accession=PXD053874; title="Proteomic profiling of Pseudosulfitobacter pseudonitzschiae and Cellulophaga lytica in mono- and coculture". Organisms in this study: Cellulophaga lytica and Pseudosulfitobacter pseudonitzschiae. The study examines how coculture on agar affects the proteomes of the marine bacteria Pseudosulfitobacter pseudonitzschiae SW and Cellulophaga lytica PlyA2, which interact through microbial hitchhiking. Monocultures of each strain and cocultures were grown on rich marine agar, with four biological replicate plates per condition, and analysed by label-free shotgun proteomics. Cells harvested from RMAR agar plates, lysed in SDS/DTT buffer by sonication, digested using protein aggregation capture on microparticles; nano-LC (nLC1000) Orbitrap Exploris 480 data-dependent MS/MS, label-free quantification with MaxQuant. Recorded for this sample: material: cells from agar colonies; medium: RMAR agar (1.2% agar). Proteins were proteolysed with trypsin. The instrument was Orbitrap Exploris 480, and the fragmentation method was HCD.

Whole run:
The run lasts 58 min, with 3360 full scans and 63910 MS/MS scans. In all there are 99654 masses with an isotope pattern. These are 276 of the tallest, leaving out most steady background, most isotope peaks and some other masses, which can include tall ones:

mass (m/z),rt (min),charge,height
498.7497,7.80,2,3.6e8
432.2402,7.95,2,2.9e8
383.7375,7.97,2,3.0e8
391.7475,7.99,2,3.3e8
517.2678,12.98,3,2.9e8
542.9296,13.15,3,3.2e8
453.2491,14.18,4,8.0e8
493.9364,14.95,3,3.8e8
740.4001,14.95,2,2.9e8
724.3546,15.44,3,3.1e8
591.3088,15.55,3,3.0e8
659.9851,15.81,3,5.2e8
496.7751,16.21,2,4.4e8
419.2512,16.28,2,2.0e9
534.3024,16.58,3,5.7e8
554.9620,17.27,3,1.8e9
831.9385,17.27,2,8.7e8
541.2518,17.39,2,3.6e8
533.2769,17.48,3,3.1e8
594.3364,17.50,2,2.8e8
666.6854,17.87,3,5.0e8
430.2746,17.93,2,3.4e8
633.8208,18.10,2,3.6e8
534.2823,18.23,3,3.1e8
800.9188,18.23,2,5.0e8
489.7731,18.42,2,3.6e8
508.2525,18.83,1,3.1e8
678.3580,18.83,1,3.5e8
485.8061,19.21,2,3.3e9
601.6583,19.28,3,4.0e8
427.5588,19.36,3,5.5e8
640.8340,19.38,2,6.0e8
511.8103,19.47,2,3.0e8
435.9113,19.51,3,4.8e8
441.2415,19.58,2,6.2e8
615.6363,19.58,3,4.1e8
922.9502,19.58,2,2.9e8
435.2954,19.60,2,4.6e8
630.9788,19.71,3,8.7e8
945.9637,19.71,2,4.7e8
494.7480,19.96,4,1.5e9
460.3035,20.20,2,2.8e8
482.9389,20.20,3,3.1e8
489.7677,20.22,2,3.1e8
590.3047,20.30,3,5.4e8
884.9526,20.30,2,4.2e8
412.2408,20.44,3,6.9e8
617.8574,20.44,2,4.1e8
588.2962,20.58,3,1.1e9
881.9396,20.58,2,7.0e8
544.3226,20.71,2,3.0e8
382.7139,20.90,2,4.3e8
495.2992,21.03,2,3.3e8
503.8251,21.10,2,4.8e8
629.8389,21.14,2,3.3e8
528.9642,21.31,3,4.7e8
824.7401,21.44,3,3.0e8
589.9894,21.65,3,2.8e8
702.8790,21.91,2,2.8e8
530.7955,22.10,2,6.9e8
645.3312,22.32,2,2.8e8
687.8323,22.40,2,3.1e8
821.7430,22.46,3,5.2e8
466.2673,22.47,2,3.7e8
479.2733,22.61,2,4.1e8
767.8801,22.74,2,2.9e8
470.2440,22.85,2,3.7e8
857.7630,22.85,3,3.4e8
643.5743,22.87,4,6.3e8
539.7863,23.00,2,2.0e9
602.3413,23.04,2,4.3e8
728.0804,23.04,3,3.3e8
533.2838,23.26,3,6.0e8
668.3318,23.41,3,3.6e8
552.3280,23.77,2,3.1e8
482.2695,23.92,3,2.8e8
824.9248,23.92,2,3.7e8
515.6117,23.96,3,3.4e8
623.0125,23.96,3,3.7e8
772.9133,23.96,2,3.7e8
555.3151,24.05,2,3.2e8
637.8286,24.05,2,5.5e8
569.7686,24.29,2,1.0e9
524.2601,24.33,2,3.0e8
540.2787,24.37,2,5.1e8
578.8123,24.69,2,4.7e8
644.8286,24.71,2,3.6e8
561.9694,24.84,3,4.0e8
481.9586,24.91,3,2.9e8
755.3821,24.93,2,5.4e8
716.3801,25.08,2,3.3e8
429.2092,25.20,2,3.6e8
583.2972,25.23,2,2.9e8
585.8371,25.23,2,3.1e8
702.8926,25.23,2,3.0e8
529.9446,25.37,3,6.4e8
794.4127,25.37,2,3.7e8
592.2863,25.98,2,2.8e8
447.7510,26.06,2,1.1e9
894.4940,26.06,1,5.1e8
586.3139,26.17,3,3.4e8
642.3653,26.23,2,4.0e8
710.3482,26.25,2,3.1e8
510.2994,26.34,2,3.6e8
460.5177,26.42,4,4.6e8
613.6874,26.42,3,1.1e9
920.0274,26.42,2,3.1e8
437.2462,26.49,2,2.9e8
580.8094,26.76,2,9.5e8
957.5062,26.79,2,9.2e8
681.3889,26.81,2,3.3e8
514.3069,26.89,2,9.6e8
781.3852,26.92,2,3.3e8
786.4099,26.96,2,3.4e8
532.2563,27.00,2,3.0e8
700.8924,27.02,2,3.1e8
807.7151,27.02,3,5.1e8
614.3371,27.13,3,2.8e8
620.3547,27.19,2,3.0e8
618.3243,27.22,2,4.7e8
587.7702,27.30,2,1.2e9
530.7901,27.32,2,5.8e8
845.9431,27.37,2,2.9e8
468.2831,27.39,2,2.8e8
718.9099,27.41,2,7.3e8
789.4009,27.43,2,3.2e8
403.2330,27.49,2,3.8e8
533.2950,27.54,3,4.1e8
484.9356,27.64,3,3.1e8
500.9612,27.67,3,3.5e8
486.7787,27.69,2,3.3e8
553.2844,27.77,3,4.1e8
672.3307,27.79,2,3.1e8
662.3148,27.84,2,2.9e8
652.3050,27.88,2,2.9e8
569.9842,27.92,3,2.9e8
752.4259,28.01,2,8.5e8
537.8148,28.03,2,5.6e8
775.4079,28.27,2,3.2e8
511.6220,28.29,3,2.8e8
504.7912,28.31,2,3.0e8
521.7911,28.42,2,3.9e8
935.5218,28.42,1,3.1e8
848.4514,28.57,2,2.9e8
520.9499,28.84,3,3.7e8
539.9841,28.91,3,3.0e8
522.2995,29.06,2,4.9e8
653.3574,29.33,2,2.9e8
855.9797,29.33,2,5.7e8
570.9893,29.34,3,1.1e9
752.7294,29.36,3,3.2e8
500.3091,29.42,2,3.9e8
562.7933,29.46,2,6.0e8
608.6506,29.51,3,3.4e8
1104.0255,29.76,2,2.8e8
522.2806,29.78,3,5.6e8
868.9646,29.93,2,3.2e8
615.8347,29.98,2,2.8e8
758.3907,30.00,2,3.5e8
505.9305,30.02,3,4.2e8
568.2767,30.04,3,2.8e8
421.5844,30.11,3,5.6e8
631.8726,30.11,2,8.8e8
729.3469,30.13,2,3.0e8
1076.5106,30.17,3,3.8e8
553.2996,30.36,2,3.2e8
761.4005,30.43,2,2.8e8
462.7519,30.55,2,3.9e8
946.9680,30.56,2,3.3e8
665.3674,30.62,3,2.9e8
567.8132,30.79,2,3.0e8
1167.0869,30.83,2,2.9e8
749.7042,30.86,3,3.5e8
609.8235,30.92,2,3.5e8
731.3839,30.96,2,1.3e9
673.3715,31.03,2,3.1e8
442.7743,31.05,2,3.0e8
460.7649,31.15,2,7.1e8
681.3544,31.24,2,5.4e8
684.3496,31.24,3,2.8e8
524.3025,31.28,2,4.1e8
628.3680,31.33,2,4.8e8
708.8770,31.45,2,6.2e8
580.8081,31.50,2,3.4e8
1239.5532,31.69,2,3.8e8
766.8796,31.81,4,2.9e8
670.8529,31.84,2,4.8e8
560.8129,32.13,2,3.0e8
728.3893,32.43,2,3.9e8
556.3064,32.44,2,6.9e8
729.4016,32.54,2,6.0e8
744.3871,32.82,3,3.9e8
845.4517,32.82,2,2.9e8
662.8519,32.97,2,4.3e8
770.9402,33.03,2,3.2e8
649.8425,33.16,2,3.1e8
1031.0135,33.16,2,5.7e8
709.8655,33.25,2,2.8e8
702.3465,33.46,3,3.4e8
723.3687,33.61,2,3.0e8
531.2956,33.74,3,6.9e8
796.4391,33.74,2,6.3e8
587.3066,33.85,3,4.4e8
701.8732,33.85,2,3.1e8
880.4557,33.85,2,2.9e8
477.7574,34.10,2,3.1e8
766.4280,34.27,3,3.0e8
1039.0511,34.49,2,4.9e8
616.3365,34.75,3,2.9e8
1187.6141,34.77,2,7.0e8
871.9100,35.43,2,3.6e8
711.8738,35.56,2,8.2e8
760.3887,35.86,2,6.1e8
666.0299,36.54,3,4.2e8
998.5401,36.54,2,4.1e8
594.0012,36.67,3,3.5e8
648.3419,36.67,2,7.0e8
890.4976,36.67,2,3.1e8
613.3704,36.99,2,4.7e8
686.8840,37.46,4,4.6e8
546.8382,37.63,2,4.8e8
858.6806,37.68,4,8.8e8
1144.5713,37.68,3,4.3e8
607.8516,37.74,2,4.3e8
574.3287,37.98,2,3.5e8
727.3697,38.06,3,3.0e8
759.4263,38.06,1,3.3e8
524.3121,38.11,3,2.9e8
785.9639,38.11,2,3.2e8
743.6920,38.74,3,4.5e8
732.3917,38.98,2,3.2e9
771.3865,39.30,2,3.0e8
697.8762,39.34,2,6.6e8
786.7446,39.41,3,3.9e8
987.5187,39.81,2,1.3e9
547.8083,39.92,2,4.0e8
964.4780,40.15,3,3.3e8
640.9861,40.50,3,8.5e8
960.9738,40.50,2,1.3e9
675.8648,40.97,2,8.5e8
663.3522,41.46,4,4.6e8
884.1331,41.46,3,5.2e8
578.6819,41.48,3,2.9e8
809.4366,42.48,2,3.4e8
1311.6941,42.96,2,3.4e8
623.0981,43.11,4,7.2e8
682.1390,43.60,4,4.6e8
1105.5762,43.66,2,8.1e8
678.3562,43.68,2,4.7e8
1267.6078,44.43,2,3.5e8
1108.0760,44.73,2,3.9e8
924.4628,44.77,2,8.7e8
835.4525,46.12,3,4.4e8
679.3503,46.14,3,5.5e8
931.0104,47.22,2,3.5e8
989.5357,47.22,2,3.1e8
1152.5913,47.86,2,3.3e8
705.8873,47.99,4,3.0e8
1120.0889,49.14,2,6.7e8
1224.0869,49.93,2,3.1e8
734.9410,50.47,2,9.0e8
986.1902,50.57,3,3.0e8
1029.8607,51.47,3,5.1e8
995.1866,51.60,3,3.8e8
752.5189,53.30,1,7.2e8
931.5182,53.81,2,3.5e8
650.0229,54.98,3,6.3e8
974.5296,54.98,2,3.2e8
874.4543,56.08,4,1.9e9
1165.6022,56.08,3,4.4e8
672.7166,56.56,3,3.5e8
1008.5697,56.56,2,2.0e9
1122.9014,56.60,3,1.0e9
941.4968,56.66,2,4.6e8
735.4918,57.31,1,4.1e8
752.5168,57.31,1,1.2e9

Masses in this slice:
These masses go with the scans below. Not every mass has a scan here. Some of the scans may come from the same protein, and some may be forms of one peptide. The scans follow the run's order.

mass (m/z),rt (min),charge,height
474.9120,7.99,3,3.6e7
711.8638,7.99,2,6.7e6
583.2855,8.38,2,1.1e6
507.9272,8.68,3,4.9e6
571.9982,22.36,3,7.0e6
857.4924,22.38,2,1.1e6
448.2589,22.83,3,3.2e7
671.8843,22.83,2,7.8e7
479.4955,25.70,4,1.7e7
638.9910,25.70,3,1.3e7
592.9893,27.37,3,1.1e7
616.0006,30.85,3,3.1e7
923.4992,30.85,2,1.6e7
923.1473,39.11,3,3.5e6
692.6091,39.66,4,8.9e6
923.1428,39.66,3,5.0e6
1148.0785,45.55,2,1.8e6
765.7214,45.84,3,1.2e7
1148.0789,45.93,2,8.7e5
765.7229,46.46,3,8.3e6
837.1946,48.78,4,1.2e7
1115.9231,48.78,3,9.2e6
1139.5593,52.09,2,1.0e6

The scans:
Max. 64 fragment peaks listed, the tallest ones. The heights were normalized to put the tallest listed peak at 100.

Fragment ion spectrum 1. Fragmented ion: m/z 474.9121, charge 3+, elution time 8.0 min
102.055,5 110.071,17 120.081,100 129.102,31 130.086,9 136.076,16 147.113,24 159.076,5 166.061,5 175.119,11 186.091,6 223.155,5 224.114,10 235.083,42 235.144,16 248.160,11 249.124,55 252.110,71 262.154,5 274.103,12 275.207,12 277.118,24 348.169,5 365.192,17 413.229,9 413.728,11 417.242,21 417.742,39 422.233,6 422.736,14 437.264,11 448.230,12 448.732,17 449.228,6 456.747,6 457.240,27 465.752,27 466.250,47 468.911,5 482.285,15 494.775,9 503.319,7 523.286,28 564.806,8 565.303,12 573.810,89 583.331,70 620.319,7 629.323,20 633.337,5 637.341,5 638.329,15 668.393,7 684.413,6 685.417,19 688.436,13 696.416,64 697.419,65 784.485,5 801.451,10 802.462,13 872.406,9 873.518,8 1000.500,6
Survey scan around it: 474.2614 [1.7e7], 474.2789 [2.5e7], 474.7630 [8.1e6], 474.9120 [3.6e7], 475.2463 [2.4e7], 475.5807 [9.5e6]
Assigned peaks:
mz,ion
147.113,y1
275.207,y2
503.319,y4
688.436,y6
873.518,y8
437.264,y8 2+
494.775,y9 2+
523.286,y10 2+
573.810,y11 2+
638.329,y12 2+
277.118,b2
129.102,y1-H2O
130.086,y1-NH3
564.806,y11-H2O 2+
629.323,y12-H2O 2+
249.124,a2
468.911,precursor-H2O 3+
274.103,int(TGD)
102.055,Imm-E
120.081,Imm-F
First choice: FETGDANGKVEKK (prob. 99%)

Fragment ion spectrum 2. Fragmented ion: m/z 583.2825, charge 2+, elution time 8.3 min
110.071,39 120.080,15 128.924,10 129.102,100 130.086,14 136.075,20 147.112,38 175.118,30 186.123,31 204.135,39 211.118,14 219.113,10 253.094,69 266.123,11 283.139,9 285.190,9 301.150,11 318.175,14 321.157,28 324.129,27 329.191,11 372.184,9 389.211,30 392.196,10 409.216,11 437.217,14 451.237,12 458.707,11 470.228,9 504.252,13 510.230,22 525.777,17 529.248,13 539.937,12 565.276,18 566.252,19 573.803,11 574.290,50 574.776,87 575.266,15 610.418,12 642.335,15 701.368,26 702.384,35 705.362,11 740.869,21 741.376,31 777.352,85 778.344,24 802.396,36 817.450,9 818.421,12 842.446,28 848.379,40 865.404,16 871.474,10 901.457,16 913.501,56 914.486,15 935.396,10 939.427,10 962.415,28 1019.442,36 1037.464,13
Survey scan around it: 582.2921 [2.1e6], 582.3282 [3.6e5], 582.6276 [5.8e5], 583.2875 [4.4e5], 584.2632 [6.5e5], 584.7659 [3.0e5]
Assigned peaks:
mz,ion
147.112,y1
204.135,y2
318.175,y3
389.211,y4
504.252,b4
777.352,b7
848.379,b8
962.415,b9
1019.442,b10
510.230,b10 2+
129.102,y1-H2O
130.086,y1-NH3
186.123,y2-H2O
301.150,y3-NH3
372.184,y4-NH3
211.118,b2-NH3
574.776,precursor-NH3 2+
120.080,Imm-F
First choice: ARFETGDANGK (prob. 80%)

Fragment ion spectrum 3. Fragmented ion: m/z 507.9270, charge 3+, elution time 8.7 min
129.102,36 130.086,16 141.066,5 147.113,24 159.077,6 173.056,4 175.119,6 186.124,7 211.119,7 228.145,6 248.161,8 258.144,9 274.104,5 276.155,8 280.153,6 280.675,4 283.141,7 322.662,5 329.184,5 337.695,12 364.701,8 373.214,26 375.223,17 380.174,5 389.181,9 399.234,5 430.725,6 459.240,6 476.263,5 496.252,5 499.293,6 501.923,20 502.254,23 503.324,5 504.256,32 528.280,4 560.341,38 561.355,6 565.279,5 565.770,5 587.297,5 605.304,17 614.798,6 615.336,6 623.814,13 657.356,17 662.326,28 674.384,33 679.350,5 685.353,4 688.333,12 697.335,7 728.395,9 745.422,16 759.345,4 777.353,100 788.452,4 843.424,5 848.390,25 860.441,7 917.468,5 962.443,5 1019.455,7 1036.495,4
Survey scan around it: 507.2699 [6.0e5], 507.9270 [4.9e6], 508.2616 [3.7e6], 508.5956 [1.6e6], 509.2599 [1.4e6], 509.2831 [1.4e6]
Assigned peaks:
mz,ion
147.113,y1
276.155,y2
375.223,y3
503.324,y4
560.341,y5
280.675,y5 2+
674.384,y6
337.695,y6 2+
745.422,y7
373.214,y7 2+
860.441,y8
430.725,y8 2+
917.468,y9
459.240,y9 2+
228.145,b2
504.256,b4
605.304,b5
662.326,b6
777.353,b7
389.181,b7 2+
848.390,b8
1019.455,b10
623.814,b12 2+
688.333,b13 2+
129.102,y1-H2O
130.086,y1-NH3
258.144,y2-H2O
657.356,y6-NH3
329.184,y6-NH3 2+
728.395,y7-NH3
364.701,y7-NH3 2+
843.424,y8-NH3
211.119,b2-NH3
587.297,b5-H2O
322.662,b6-H2O 2+
759.345,b7-H2O
380.174,b7-H2O 2+
565.279,b11-H2O 2+
565.770,b11-NH3 2+
476.263,a4
501.923,precursor-H2O 3+
502.254,precursor-NH3 3+
141.066,int(TG-H2O)
159.077,int(TG)
173.056,int(GD)
186.124,int(GK)
274.104,int(TGD)
399.234,int(NGKV)
First choice: ARFETGDANGKVEK (prob. 99%)

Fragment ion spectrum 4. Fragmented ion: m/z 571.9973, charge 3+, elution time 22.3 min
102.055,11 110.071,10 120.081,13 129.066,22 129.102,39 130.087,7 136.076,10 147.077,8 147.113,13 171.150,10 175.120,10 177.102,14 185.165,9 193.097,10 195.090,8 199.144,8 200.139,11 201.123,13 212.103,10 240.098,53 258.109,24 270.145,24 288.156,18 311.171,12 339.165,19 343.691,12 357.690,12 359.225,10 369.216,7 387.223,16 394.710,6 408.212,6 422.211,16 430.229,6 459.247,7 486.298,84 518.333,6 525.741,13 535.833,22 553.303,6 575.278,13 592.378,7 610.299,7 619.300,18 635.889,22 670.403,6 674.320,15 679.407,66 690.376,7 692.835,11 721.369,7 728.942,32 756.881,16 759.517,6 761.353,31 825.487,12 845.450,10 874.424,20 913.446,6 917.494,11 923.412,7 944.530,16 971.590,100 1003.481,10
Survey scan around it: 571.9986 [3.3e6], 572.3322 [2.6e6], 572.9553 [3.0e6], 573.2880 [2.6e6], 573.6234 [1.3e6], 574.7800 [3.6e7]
Assigned peaks:
mz,ion
147.113,y1
518.333,y5
759.517,y7
971.590,y9
486.298,y9 2+
535.833,y10 2+
592.378,y11 2+
635.889,y12 2+
679.407,y13 2+
728.942,y14 2+
258.109,b2
129.102,y1-H2O
130.087,y1-NH3
670.403,y13-H2O 2+
240.098,b2-H2O
339.165,b3-H2O
102.055,a1
201.123,int(SL)
270.145,int(SSL-H2O)
288.156,int(SSL)
387.223,int(VSSL)
First choice: EQVSSLVPDKIKGSVK (prob. 99%)

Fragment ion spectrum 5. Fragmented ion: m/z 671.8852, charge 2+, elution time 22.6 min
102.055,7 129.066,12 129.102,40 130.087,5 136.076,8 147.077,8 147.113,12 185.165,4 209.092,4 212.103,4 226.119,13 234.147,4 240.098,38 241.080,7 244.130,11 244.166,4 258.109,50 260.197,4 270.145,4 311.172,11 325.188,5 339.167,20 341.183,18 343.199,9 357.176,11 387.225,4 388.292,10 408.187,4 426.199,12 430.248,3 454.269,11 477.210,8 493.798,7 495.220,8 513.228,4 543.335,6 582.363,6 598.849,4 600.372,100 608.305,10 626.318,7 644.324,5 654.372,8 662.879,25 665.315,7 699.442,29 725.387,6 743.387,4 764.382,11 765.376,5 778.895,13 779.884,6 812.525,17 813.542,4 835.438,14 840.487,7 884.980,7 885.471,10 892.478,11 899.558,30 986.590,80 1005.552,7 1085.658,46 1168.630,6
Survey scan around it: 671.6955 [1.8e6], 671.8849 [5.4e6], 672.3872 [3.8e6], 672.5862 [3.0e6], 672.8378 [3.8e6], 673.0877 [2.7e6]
Compared with scan 4, this peptide measures about 371.21 Da lighter. Recurring here: scan 4's b2 and y1. Shifted by that mass, divided by the ion's charge: that scan's y7 to 388.292 (y3 here), y9 to 600.372 (y5 here), y13 2+ to 493.798 (y9 2+ here), y14 2+ to 543.335 (y10 2+ here).
Assigned peaks:
mz,ion
147.113,y1
260.197,y2
388.292,y3
600.372,y5
699.442,y6
812.525,y7
899.558,y8
986.590,y9
493.798,y9 2+
1085.658,y10
543.335,y10 2+
258.109,b2
357.176,b3
644.324,b6
743.387,b7
129.102,y1-H2O
130.087,y1-NH3
582.363,y5-H2O
598.849,y11-NH3 2+
240.098,b2-H2O
241.080,b2-NH3
339.167,b3-H2O
426.199,b4-H2O
513.228,b5-H2O
626.318,b6-H2O
725.387,b7-H2O
102.055,a1
662.879,precursor-H2O 2+
244.130,int(DK)
341.183,int(PDK)
387.225,int(VSSL)
454.269,int(PDKI)
First choice: EQVSSLVPDKIK (prob. 99%)

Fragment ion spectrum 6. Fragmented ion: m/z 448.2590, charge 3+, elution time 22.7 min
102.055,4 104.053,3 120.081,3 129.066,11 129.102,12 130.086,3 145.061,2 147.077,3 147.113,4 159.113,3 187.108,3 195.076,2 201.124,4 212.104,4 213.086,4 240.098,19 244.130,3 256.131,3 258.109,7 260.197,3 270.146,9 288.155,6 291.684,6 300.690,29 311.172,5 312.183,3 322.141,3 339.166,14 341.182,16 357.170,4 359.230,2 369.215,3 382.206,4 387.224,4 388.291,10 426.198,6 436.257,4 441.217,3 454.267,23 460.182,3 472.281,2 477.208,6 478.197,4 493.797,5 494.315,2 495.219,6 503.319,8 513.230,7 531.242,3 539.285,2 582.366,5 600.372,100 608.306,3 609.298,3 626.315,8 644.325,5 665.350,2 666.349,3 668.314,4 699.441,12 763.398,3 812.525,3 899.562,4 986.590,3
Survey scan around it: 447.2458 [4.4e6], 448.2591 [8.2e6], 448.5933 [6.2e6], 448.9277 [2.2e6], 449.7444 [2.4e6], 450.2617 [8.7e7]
Same neutral mass as scan 5, in a different charge state and at about the same time. Shared peaks include that scan's y2, y3, y5, y6, y7, y8, y9 and y9 2+.
Assigned peaks:
mz,ion
147.113,y1
260.197,y2
388.291,y3
503.319,y4
600.372,y5
300.690,y5 2+
699.441,y6
812.525,y7
899.562,y8
986.590,y9
493.797,y9 2+
258.109,b2
531.242,b5
644.325,b6
129.102,y1-H2O
130.086,y1-NH3
582.366,y5-H2O
291.684,y5-H2O 2+
240.098,b2-H2O
339.166,b3-H2O
426.198,b4-H2O
513.230,b5-H2O
626.315,b6-H2O
102.055,a1
159.113,int(VS-CO)
187.108,int(VS)
201.124,int(SL)
213.086,int(PD)
244.130,int(DK)
270.146,int(SSL-H2O)
288.155,int(SSL)
341.182,int(PDK)
387.224,int(VSSL)
454.267,int(PDKI)
First choice: EQVSSLVPDKIK (prob. 99%)

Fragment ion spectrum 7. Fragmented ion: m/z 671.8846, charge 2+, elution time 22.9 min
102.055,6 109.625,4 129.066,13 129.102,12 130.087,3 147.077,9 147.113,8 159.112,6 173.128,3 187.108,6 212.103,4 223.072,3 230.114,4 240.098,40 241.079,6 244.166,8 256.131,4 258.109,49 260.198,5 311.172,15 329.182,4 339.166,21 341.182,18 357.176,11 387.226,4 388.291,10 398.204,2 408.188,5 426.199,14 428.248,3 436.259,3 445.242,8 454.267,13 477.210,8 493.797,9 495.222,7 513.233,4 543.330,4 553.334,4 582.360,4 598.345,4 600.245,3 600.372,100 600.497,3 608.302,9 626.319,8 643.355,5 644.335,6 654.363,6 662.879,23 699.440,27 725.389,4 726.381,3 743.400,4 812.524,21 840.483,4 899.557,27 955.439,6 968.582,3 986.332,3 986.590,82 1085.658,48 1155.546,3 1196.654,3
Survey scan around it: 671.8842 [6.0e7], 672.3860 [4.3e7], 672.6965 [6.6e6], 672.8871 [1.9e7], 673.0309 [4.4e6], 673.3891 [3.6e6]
The same neutral mass as scan 6, in a different charge state and at about the same time. Shared peaks include scan 6's y2, y3, y5, y6, y7, y8, y9 and y9 2+.
Assigned peaks:
mz,ion
147.113,y1
260.198,y2
388.291,y3
600.372,y5
699.440,y6
812.524,y7
899.557,y8
986.590,y9
493.797,y9 2+
1085.658,y10
543.330,y10 2+
258.109,b2
357.176,b3
743.400,b7
1196.654,b11
129.102,y1-H2O
130.087,y1-NH3
582.360,y5-H2O
968.582,y9-H2O
240.098,b2-H2O
241.079,b2-NH3
339.166,b3-H2O
426.199,b4-H2O
513.233,b5-H2O
626.319,b6-H2O
725.389,b7-H2O
102.055,a1
230.114,a2
329.182,a3
662.879,precursor-H2O 2+
159.112,int(VS-CO)
187.108,int(VS)
341.182,int(PDK)
387.226,int(VSSL)
454.267,int(PDKI)
First choice: EQVSSLVPDKIK (prob. 99%)

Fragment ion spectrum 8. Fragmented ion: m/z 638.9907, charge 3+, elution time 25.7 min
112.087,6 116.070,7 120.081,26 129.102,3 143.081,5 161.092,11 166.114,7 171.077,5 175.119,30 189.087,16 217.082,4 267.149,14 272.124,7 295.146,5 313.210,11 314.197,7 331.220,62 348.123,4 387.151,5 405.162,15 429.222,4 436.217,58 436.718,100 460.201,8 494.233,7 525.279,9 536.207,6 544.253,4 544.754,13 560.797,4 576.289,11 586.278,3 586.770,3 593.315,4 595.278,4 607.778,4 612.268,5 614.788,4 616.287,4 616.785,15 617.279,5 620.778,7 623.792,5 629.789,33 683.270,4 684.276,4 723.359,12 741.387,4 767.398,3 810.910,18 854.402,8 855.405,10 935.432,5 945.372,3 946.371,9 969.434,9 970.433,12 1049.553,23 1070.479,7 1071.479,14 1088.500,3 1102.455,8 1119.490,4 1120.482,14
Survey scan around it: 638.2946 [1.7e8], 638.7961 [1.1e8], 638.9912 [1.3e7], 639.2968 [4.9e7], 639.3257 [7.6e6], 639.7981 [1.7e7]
Assigned peaks:
mz,ion
175.119,y1
1049.553,y9
525.279,y9 2+
560.797,y10 2+
767.398,y14 2+
810.910,y15 2+
295.146,b2
267.149,a2
112.087,Imm-R-NH3
120.081,Imm-F
First choice: FFSGENLAPGGKEFMKR (prob. 90%)

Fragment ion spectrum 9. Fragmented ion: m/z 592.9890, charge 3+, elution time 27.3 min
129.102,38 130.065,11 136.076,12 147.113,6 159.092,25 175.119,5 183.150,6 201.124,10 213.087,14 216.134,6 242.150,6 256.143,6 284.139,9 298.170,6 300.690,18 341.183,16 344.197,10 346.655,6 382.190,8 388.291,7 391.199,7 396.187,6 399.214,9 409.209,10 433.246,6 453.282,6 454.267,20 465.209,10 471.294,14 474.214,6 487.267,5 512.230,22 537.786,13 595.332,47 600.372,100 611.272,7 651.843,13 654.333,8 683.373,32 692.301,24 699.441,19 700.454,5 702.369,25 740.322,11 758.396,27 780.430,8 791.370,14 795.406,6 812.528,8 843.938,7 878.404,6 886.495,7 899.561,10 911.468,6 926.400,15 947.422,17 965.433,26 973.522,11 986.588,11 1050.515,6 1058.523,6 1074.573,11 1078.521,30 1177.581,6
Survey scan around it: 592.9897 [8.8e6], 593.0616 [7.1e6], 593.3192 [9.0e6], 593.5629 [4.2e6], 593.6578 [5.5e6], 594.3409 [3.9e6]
Against scan 5, the neutral mass is about 434.19 Da heavier. The peaks in common include that scan's y1, y3, y5, y6, y7, y8 and y9. Shifted by that mass: that scan's b2 to 692.301 (b5 here), b3 to 791.370 (b6 here), b6 to 1078.521 (b9 here), b7 to 1177.581 (b10 here).
Assigned peaks:
mz,ion
147.113,y1
388.291,y3
600.372,y5
300.690,y5 2+
699.441,y6
812.528,y7
899.561,y8
986.588,y9
692.301,b5
346.655,b5 2+
791.370,b6
396.187,b6 2+
878.404,b7
965.433,b8
1078.521,b9
1177.581,b10
129.102,y1-H2O
947.422,b8-H2O
474.214,b8-H2O 2+
341.183,int(PDK)
454.267,int(PDKI)
136.076,Imm-Y
First choice: DYREQVSSLVPDKIK (prob. 99%)

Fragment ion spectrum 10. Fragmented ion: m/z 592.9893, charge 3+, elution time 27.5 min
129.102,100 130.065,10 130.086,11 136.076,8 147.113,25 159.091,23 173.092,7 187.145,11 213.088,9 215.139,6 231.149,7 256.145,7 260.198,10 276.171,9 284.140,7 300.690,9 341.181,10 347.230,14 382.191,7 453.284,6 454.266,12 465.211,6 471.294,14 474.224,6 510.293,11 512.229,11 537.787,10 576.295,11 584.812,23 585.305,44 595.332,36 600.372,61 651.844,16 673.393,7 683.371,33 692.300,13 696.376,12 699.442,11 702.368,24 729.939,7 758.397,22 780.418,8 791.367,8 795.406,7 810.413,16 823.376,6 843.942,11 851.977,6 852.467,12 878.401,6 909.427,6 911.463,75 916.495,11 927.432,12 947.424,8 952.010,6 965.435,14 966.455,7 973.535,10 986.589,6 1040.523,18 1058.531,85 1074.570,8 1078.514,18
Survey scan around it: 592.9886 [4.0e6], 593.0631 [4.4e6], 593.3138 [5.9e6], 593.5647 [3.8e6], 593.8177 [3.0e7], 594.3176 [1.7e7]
The same precursor as scan 9 and at about the same time. The peaks in common include that scan's b7, b8, b9, y1, y5, y5 2+, y6 and y9.
Assigned peaks:
mz,ion
147.113,y1
260.198,y2
600.372,y5
300.690,y5 2+
699.442,y6
986.589,y9
692.300,b5
791.367,b6
878.401,b7
965.435,b8
1078.514,b9
129.102,y1-H2O
130.086,y1-NH3
947.424,b8-H2O
341.181,int(PDK)
454.266,int(PDKI)
136.076,Imm-Y
First choice: DYREQVSSLVPDKIK (prob. 99%)
Likely interfering peptide: KFTNWYSLK (2+), giving b2 276.171, y3 347.230, y4 510.293, y5 696.376, y6 810.413, y7 911.463, b7 927.432, b8 1040.523, y8 1058.531

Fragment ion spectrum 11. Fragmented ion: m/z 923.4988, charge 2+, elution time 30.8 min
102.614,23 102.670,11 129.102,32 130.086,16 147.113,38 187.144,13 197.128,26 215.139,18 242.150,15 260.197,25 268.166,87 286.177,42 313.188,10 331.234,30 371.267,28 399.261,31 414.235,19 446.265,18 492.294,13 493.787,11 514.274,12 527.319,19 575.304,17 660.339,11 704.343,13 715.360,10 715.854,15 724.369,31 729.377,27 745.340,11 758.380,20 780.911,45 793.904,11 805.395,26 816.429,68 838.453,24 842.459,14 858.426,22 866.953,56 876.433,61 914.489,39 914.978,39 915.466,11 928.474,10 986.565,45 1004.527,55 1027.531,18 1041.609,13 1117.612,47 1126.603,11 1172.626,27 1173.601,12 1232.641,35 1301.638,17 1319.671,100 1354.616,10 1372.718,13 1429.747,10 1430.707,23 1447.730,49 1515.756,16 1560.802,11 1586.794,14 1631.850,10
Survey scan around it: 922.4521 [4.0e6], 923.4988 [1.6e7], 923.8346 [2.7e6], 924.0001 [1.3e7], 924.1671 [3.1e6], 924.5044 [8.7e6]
Assigned peaks:
mz,ion
147.113,y1
260.197,y2
331.234,y3
446.265,y4
575.304,y5
704.343,y6
805.395,y7
876.433,y8
1004.527,y9
1117.612,y10
1232.641,y11
1319.671,y12
660.339,y12 2+
1447.730,y13
724.369,y13 2+
1560.802,y14
780.911,y14 2+
1631.850,y15
816.429,y15 2+
866.953,y16 2+
215.139,b2
286.177,b3
399.261,b4
527.319,b5
729.377,b7
842.459,b8
1515.756,b14
758.380,b14 2+
1586.794,b15
793.904,b15 2+
129.102,y1-H2O
130.086,y1-NH3
858.426,y8-H2O
1430.707,y13-NH3
715.360,y13-H2O 2+
715.854,y13-NH3 2+
197.128,b2-H2O
268.166,b3-H2O
187.144,a2
371.267,a4
914.489,precursor-H2O 2+
914.978,precursor-NH3 2+
242.150,int(LQ)
313.188,int(ALQ)
414.235,int(TALQ)
First choice: ITALQSDIKATEEDALK (prob. 99%)

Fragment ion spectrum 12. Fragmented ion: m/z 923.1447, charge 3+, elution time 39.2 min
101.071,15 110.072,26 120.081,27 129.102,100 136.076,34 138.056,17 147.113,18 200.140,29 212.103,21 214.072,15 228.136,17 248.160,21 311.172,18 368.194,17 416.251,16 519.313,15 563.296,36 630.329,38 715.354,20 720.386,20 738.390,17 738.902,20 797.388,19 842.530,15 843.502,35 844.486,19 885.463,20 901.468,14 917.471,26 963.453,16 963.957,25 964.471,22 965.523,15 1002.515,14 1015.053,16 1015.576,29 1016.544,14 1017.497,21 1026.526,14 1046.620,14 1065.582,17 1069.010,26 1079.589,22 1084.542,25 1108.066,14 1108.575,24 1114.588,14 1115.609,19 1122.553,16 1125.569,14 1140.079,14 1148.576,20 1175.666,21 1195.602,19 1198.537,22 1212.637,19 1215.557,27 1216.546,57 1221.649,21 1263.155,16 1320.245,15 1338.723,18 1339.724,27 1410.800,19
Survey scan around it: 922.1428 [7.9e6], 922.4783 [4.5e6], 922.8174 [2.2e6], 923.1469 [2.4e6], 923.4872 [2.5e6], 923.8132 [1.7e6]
Assigned peaks:
mz,ion
147.113,y1
248.160,y2
519.313,y5
842.530,y8
1046.620,y10
1175.666,y11
1338.723,y12
738.390,y13 2+
1026.526,y17 2+
715.354,b11 2+
963.453,b15 2+
129.102,y1-H2O
228.136,b4-H2O 2+
917.471,precursor-NH3 3+
101.071,Imm-Q
110.072,Imm-H
120.081,Imm-F
136.076,Imm-Y
963.957,b15 2+ isotope
1339.724,y12 isotope
First choice: DKTKQDWINYHYEGFPLIASLTK (prob. 90%)

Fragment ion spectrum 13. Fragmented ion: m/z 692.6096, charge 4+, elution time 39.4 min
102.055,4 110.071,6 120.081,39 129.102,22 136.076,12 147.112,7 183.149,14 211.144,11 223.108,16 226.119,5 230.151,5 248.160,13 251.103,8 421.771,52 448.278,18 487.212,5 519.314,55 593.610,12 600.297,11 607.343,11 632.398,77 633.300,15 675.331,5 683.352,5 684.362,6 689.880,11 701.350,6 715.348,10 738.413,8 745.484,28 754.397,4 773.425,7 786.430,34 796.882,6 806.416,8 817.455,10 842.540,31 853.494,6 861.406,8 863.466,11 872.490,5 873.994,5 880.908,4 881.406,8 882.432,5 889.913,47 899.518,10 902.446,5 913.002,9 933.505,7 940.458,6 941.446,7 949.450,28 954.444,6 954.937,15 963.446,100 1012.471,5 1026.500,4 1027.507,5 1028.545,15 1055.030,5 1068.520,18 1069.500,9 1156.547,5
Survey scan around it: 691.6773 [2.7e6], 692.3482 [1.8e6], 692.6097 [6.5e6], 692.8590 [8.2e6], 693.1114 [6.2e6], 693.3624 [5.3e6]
The same neutral mass as scan 12, in a different charge state and at about the same time. The peaks in common include scan 12's b11 2+, b15 2+, y1, y2, y5 and y8.
Assigned peaks:
mz,ion
147.112,y1
248.160,y2
448.278,y4
519.314,y5
632.398,y6
745.484,y7
842.540,y8
421.771,y8 2+
933.505,y16 2+
902.446,b7
715.348,b11 2+
796.882,b12 2+
861.406,b13 2+
889.913,b14 2+
593.610,b14 3+
963.446,b15 2+
1068.520,b17 2+
129.102,y1-H2O
230.151,y2-H2O
226.119,b2-H2O
880.908,b14-H2O 2+
881.406,b14-NH3 2+
954.444,b15-H2O 2+
954.937,b15-NH3 2+
183.149,int(PL-CO)
211.144,int(PL)
102.055,Imm-E
110.071,Imm-H
120.081,Imm-F
136.076,Imm-Y
First choice: DKTKQDWINYHYEGFPLIASLTK (prob. 99%)

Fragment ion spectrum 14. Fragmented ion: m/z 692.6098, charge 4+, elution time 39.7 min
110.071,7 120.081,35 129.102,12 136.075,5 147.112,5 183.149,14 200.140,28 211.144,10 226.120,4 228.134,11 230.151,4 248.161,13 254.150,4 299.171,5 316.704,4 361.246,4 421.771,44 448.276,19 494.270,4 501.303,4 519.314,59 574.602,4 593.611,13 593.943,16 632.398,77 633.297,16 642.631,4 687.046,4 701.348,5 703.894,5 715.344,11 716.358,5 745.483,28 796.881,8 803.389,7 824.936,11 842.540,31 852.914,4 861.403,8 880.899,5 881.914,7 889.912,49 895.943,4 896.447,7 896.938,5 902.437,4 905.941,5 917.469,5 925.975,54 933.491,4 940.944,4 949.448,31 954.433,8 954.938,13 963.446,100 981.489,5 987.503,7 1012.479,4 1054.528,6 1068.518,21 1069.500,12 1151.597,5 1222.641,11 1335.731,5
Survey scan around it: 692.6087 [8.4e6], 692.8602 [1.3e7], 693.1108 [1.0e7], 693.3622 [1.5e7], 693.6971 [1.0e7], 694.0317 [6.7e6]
The same precursor as scan 13 and at about the same time. Recurring here: scan 13's y2, y4, y5, y6, y7, y8, y8 2+ and y16 2+.
Assigned peaks:
mz,ion
147.112,y1
248.161,y2
361.246,y3
448.276,y4
519.314,y5
632.398,y6
316.704,y6 2+
745.483,y7
842.540,y8
421.771,y8 2+
933.491,y16 2+
716.358,b6
902.437,b7
715.344,b11 2+
796.881,b12 2+
861.403,b13 2+
574.602,b13 3+
889.912,b14 2+
593.611,b14 3+
963.446,b15 2+
642.631,b15 3+
1068.518,b17 2+
129.102,y1-H2O
230.151,y2-H2O
501.303,y5-H2O
226.120,b2-H2O
228.134,b4-H2O 2+
880.899,b14-H2O 2+
954.433,b15-H2O 2+
954.938,b15-NH3 2+
183.149,int(PL-CO)
211.144,int(PL)
110.071,Imm-H
120.081,Imm-F
136.075,Imm-Y
593.943,b14 3+ isotope
First choice: DKTKQDWINYHYEGFPLIASLTK (prob. 99%)

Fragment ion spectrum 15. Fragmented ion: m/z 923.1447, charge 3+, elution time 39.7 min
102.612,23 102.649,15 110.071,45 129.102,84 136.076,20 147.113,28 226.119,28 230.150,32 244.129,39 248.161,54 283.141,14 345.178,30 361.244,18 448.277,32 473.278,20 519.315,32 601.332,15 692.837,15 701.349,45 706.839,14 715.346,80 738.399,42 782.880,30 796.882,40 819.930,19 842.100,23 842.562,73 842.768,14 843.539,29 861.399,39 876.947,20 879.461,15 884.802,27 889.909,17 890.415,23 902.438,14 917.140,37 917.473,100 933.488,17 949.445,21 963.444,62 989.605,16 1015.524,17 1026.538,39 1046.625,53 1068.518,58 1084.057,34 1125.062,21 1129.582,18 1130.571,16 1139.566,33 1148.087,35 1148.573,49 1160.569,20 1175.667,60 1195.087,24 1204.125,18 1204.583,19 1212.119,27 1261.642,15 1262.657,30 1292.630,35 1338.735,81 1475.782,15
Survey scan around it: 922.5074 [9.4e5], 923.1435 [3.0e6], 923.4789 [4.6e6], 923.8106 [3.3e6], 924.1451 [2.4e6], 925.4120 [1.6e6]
The same precursor as scan 12. Shared peaks include that scan's y1, y2, y5, y10, y11, y12, y13 2+ and y17 2+.
Assigned peaks:
mz,ion
147.113,y1
248.161,y2
361.244,y3
448.277,y4
519.315,y5
989.605,y9
1046.625,y10
1175.667,y11
1338.735,y12
1475.782,y13
738.399,y13 2+
819.930,y14 2+
876.947,y15 2+
933.488,y16 2+
1026.538,y17 2+
1084.057,y18 2+
1148.087,y19 2+
1212.119,y20 2+
1262.657,y21 2+
842.100,y21 3+
884.802,y22 3+
244.129,b2
345.178,b3
473.278,b4
601.332,b5
902.438,b7
1015.524,b8
1292.630,b10
715.346,b11 2+
796.882,b12 2+
861.399,b13 2+
889.909,b14 2+
963.444,b15 2+
1068.518,b17 2+
1125.062,b18 2+
1160.569,b19 2+
129.102,y1-H2O
230.150,y2-H2O
1139.566,y19-NH3 2+
226.119,b2-H2O
706.839,b11-NH3 2+
1195.087,b20-H2O 2+
917.140,precursor-H2O 3+
917.473,precursor-NH3 3+
110.071,Imm-H
136.076,Imm-Y
890.415,b14 2+ isotope
First choice: DKTKQDWINYHYEGFPLIASLTK (prob. 99%)

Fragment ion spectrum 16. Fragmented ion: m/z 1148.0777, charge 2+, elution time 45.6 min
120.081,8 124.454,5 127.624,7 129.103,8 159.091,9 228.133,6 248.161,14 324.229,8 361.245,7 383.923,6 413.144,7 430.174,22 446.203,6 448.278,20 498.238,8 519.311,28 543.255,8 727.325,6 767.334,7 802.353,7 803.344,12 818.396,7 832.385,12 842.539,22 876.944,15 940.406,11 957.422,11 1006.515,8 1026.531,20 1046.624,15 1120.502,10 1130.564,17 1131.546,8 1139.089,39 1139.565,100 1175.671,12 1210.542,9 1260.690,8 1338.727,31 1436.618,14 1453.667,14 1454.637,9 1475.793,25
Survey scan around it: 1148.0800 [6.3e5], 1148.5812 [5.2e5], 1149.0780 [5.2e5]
Relative to scan 13, this peptide measures about 472.27 Da lighter. Recurring here: scan 13's y2, y4, y5 and y8. Moved by the same mass, divided by the ion's charge: that scan's b7 to 430.174 (b3 here), b15 2+ to 727.325 (b11 2+ here), b17 2+ to 832.385 (b13 2+ here).
Assigned peaks:
mz,ion
248.161,y2
361.245,y3
448.278,y4
519.311,y5
842.539,y8
1046.624,y10
1175.671,y11
1338.727,y12
1475.793,y13
876.944,y15 2+
1026.531,y17 2+
430.174,b3
543.255,b4
957.422,b7
1120.502,b8
727.325,b11 2+
832.385,b13 2+
129.103,y1-H2O
413.144,b3-NH3
802.353,b6-H2O
803.344,b6-NH3
940.406,b7-NH3
1436.618,b11-NH3
767.334,b12-NH3 2+
1139.089,precursor-H2O 2+
1139.565,precursor-NH3 2+
228.133,int(IN)
324.229,int(PLI)
120.081,Imm-F
159.091,Imm-W
First choice: QDWINYHYEGFPLIASLTK (prob. 99%)

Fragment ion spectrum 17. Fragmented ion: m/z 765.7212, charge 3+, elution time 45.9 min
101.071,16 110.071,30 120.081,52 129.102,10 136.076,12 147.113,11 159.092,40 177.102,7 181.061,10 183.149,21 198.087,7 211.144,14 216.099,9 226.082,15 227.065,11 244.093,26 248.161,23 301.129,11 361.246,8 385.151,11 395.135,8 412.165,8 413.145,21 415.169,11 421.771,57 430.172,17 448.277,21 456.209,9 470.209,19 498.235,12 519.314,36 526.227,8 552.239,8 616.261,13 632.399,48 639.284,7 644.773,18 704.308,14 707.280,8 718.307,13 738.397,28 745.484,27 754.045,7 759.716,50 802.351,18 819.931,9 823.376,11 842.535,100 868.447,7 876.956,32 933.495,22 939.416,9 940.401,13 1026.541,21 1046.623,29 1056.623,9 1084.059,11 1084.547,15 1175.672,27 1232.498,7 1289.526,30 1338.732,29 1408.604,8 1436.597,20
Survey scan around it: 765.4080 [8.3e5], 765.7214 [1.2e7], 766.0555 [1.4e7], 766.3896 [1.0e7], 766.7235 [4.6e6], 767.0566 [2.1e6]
Same neutral mass as scan 16, at another charge and at about the same time. Shared peaks include that scan's y4, y5, y8, y10, y11, y12, y15 2+ and y17 2+.
Assigned peaks:
mz,ion
147.113,y1
248.161,y2
361.246,y3
448.277,y4
519.314,y5
632.399,y6
745.484,y7
842.535,y8
421.771,y8 2+
1046.623,y10
1175.672,y11
1338.732,y12
738.397,y13 2+
819.931,y14 2+
876.956,y15 2+
933.495,y16 2+
1026.541,y17 2+
244.093,b2
430.172,b3
129.102,y1-H2O
868.447,y15-NH3 2+
226.082,b2-H2O
227.065,b2-NH3
412.165,b3-H2O
413.145,b3-NH3
526.227,b4-NH3
639.284,b5-H2O
802.351,b6-H2O
939.416,b7-H2O
940.401,b7-NH3
470.209,b7-H2O 2+
1232.498,b9-NH3
616.261,b9-H2O 2+
1289.526,b10-NH3
644.773,b10-H2O 2+
1436.597,b11-NH3
718.307,b11-H2O 2+
823.376,b13-H2O 2+
101.071,a1
216.099,a2
759.716,precursor-H2O 3+
183.149,int(PL-CO)
211.144,int(PL)
301.129,int(YH)
110.071,Imm-H
120.081,Imm-F
136.076,Imm-Y
159.092,Imm-W
First choice: QDWINYHYEGFPLIASLTK (prob. 99%)

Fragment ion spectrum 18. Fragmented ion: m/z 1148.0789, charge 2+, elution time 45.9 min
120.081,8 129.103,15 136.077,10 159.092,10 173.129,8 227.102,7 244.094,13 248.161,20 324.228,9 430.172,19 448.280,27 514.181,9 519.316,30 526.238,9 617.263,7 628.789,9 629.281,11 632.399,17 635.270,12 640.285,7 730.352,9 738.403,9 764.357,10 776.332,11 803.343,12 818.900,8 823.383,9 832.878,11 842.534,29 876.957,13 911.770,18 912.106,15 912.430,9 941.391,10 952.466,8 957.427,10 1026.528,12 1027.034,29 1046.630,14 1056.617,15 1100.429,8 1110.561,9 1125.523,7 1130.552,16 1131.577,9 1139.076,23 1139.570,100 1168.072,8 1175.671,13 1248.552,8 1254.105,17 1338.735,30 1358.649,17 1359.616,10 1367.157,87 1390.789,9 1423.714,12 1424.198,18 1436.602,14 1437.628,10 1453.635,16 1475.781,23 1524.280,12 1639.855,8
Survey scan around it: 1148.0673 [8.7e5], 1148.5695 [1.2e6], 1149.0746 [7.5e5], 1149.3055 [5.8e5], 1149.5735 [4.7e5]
The same neutral mass as scan 17, in a different charge state and at about the same time. The peaks in common include scan 17's y6, y8, y10, y11, y12, y13 2+, y15 2+ and y17 2+.
Assigned peaks:
mz,ion
248.161,y2
448.280,y4
519.316,y5
632.399,y6
842.534,y8
1046.630,y10
1175.671,y11
1338.735,y12
1475.781,y13
738.403,y13 2+
876.957,y15 2+
1026.528,y17 2+
244.094,b2
430.172,b3
957.427,b7
1453.635,b11
129.103,y1-H2O
526.238,b4-NH3
803.343,b6-NH3
1436.602,b11-NH3
823.383,b13-H2O 2+
1139.076,precursor-H2O 2+
1139.570,precursor-NH3 2+
324.228,int(PLI)
120.081,Imm-F
136.077,Imm-Y
159.092,Imm-W
First choice: QDWINYHYEGFPLIASLTK (prob. 99%)

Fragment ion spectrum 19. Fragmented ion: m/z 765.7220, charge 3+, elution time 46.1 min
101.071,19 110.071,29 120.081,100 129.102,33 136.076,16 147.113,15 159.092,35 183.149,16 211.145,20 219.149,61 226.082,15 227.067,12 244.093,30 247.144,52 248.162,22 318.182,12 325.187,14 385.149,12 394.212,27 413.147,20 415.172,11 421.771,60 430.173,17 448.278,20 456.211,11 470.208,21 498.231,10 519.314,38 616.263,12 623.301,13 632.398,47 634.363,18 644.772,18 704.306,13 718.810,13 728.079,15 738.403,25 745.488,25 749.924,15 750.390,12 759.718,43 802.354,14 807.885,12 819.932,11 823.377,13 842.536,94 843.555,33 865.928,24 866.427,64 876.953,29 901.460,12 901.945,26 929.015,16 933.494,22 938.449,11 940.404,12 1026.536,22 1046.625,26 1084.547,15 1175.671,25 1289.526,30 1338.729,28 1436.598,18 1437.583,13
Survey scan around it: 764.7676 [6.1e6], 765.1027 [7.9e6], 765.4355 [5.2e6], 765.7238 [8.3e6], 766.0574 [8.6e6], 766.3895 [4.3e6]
The same neutral mass as scan 18, in a different charge state and at about the same time. The peaks in common include scan 18's y6, y8, y10, y11, y12, y13 2+, y15 2+ and y17 2+.
Assigned peaks:
mz,ion
147.113,y1
248.162,y2
448.278,y4
519.314,y5
632.398,y6
745.488,y7
842.536,y8
421.771,y8 2+
1046.625,y10
1175.671,y11
1338.729,y12
738.403,y13 2+
819.932,y14 2+
876.953,y15 2+
933.494,y16 2+
1026.536,y17 2+
244.093,b2
430.173,b3
129.102,y1-H2O
226.082,b2-H2O
227.067,b2-NH3
413.147,b3-NH3
802.354,b6-H2O
940.404,b7-NH3
470.208,b7-H2O 2+
616.263,b9-H2O 2+
1289.526,b10-NH3
644.772,b10-H2O 2+
1436.598,b11-NH3
823.377,b13-H2O 2+
101.071,a1
759.718,precursor-H2O 3+
183.149,int(PL-CO)
211.145,int(PL)
415.172,int(NYH)
110.071,Imm-H
120.081,Imm-F
136.076,Imm-Y
159.092,Imm-W
First choice: QDWINYHYEGFPLIASLTK (prob. 99%)

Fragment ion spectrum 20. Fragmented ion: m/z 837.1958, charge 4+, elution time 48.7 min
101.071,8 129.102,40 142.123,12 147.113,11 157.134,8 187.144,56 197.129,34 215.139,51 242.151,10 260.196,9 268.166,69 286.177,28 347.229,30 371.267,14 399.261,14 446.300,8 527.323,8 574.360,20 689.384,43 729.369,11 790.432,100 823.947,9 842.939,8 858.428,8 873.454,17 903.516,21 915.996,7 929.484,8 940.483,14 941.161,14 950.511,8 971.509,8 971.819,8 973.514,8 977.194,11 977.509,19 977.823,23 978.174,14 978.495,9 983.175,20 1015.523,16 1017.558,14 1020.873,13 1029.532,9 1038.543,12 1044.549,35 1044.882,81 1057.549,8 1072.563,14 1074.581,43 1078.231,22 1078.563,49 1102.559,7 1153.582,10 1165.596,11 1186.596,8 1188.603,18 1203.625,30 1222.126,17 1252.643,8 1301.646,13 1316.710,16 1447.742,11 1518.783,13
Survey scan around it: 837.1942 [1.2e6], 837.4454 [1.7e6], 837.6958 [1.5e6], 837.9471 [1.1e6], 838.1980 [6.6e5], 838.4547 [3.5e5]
Compared with scan 11, the neutral mass is about 1499.77 Da heavier. Recurring here: scan 11's b2, b3, b4, b5, b7, y1 and y2.
Assigned peaks:
mz,ion
147.113,y1
260.196,y2
347.229,y3
446.300,y4
574.360,y5
689.384,y6
790.432,y7
903.516,y8
1017.558,y9
1074.581,y10
1203.625,y11
1316.710,y12
1447.742,y13
1518.783,y14
823.947,y15 2+
915.996,y17 2+
973.514,y18 2+
1102.559,y20 2+
1188.603,y22 2+
1252.643,y23 2+
940.483,y26 3+
983.175,y27 3+
1020.873,y28 3+
1044.549,y29 3+
1078.231,y30 3+
215.139,b2
286.177,b3
399.261,b4
527.323,b5
729.369,b7
1015.523,b19 2+
1222.126,b23 2+
1029.532,b29 3+
129.102,y1-H2O
1057.549,y10-NH3
1186.596,y11-NH3
197.129,b2-H2O
268.166,b3-H2O
187.144,a2
371.267,a4
242.151,int(LQ)
101.071,Imm-Q
1044.882,y29 3+ isotope
1078.563,y30 3+ isotope
First choice: ITALQSDIKATEEDALKAMLEGNLTDQVSLK (prob. 99%)

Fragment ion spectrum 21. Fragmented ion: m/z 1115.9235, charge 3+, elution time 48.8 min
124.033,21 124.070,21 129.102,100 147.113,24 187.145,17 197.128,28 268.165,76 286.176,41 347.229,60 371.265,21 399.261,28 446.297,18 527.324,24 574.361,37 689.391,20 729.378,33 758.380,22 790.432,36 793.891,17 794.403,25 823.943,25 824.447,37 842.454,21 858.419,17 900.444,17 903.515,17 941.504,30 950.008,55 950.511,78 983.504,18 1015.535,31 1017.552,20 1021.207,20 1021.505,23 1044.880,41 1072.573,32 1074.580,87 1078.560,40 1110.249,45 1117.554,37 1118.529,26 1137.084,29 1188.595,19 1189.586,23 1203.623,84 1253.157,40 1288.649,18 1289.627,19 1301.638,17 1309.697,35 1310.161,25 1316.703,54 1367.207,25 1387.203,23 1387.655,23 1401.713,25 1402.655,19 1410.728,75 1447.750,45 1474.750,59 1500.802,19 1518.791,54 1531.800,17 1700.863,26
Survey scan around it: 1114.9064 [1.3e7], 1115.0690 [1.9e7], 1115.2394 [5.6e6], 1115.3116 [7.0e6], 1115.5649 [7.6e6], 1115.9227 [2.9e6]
The same neutral mass as scan 20, at another charge and at about the same time. Recurring here: scan 20's y9, y10, y11, y12, y13, y14, y15 2+ and y22 2+.
Assigned peaks:
mz,ion
147.113,y1
347.229,y3
446.297,y4
574.361,y5
689.391,y6
790.432,y7
903.515,y8
1017.552,y9
1074.580,y10
1203.623,y11
1316.703,y12
1447.750,y13
1518.791,y14
823.943,y15 2+
1188.595,y22 2+
286.176,b3
399.261,b4
527.324,b5
729.378,b7
842.454,b8
758.380,b14 2+
793.891,b15 2+
950.008,b18 2+
1015.535,b19 2+
129.102,y1-H2O
1401.713,y26-NH3 2+
197.128,b2-H2O
268.165,b3-H2O
824.447,b8-H2O
941.504,b18-NH3 2+
187.145,a2
371.265,a4
1110.249,precursor-NH3 3+
950.511,b18 2+ isotope
First choice: ITALQSDIKATEEDALKAMLEGNLTDQVSLK (prob. 99%)

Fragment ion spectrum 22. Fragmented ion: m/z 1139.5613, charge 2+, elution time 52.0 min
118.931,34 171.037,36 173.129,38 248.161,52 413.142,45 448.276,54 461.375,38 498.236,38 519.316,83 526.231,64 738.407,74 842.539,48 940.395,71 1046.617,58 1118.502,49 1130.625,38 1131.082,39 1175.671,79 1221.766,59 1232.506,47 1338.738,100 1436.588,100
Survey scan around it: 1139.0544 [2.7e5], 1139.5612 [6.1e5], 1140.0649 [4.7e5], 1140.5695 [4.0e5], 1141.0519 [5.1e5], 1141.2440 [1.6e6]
Relative to scan 16, the neutral mass is about 17.03 Da lighter. Shared peaks include that scan's y2, y4, y5, y8, y10, y11 and y12. Moved by the same mass: that scan's b3 to 413.142, b4 to 526.231, b7 to 940.395.
Assigned peaks:
mz,ion
248.161,y2
448.276,y4
519.316,y5
842.539,y8
1046.617,y10
1175.671,y11
1338.738,y12
738.407,y13 2+
413.142,b3
526.231,b4
940.395,b7
1232.506,b9
1436.588,b11
498.236,a4
First choice: [-17.0265]-QDWINYHYEGFPLIASLTK (prob. 99%)

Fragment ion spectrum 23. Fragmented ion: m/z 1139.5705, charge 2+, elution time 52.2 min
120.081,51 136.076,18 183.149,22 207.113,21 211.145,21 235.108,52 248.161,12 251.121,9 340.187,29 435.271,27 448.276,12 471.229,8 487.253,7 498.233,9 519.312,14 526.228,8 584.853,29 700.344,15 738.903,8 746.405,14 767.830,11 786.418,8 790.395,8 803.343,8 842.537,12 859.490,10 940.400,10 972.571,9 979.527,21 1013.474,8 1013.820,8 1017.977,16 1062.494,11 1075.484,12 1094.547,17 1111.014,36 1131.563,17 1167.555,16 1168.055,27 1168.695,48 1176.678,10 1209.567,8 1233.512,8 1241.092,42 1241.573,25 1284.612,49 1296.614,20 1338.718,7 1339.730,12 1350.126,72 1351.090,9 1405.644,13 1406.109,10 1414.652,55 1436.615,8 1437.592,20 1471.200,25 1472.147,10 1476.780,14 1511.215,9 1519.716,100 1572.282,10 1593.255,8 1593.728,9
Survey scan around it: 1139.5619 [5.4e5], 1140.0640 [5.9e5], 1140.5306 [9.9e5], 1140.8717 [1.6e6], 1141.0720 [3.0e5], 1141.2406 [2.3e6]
Same precursor as scan 22 and at about the same time. Recurring here: scan 22's b4, b7, b11, y2, y4, y5, y8 and y12.
Assigned peaks:
mz,ion
248.161,y2
448.276,y4
519.312,y5
842.537,y8
1338.718,y12
526.228,b4
803.343,b6
940.400,b7
1436.615,b11
972.571,y9-NH3
498.233,a4
120.081,Imm-F
136.076,Imm-Y
First choice: [-17.0265]-QDWINYHYEGFPLIASLTK (prob. 90%)

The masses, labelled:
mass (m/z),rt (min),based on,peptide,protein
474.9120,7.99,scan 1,FETGDANGKVEKK,Gliding motility-associated protein GldM (F0RCB2)
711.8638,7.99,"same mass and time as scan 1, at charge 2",FETGDANGKVEKK,Gliding motility-associated protein GldM (F0RCB2)
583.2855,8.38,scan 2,ARFETGDANGK (uncertain),"Gliding motility-associated protein GldM (F0RCB2), if the peptide is right"
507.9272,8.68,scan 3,ARFETGDANGKVEK,Gliding motility-associated protein GldM (F0RCB2)
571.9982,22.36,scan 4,EQVSSLVPDKIKGSVK,Gliding motility-associated protein GldM (F0RCB2)
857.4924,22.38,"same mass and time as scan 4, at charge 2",EQVSSLVPDKIKGSVK,Gliding motility-associated protein GldM (F0RCB2)
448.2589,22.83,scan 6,EQVSSLVPDKIK,Gliding motility-associated protein GldM (F0RCB2)
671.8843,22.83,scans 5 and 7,EQVSSLVPDKIK,Gliding motility-associated protein GldM (F0RCB2)
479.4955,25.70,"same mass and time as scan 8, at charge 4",FFSGENLAPGGKEFMKR,Gliding motility-associated protein GldM (F0RCB2)
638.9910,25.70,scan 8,FFSGENLAPGGKEFMKR,Gliding motility-associated protein GldM (F0RCB2)
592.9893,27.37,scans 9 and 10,DYREQVSSLVPDKIK,Gliding motility-associated protein GldM (F0RCB2)
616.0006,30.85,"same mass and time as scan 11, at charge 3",ITALQSDIKATEEDALK,Gliding motility-associated protein GldM (F0RCB2)
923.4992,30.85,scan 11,ITALQSDIKATEEDALK,Gliding motility-associated protein GldM (F0RCB2)
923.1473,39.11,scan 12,DKTKQDWINYHYEGFPLIASLTK,Gliding motility-associated protein GldM (F0RCB2)
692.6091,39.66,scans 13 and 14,DKTKQDWINYHYEGFPLIASLTK,Gliding motility-associated protein GldM (F0RCB2)
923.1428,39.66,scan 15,DKTKQDWINYHYEGFPLIASLTK,Gliding motility-associated protein GldM (F0RCB2)
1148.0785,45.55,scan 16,QDWINYHYEGFPLIASLTK,Gliding motility-associated protein GldM (F0RCB2)
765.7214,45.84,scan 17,QDWINYHYEGFPLIASLTK,Gliding motility-associated protein GldM (F0RCB2)
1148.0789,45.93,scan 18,QDWINYHYEGFPLIASLTK,Gliding motility-associated protein GldM (F0RCB2)
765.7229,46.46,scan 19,QDWINYHYEGFPLIASLTK,Gliding motility-associated protein GldM (F0RCB2)
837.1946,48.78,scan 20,ITALQSDIKATEEDALKAMLEGNLTDQVSLK,Gliding motility-associated protein GldM (F0RCB2)
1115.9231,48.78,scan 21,ITALQSDIKATEEDALKAMLEGNLTDQVSLK,Gliding motility-associated protein GldM (F0RCB2)
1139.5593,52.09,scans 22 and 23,[-17.0265]-QDWINYHYEGFPLIASLTK,Gliding motility-associated protein GldM (F0RCB2)

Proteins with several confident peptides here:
- Scans 1, 3, 4, 5, 6, 7, 8, 9, 10, 11, 12, 13, 14, 15, 16, 17, 18, 19, 20, 21, 22 and 23: 10 peptides of Gliding motility-associated protein GldM (Celly_0757, F0RCB2). These scans cover residues 123-139 and 142-229 of its 519 residues. Scan 2 may belong here too.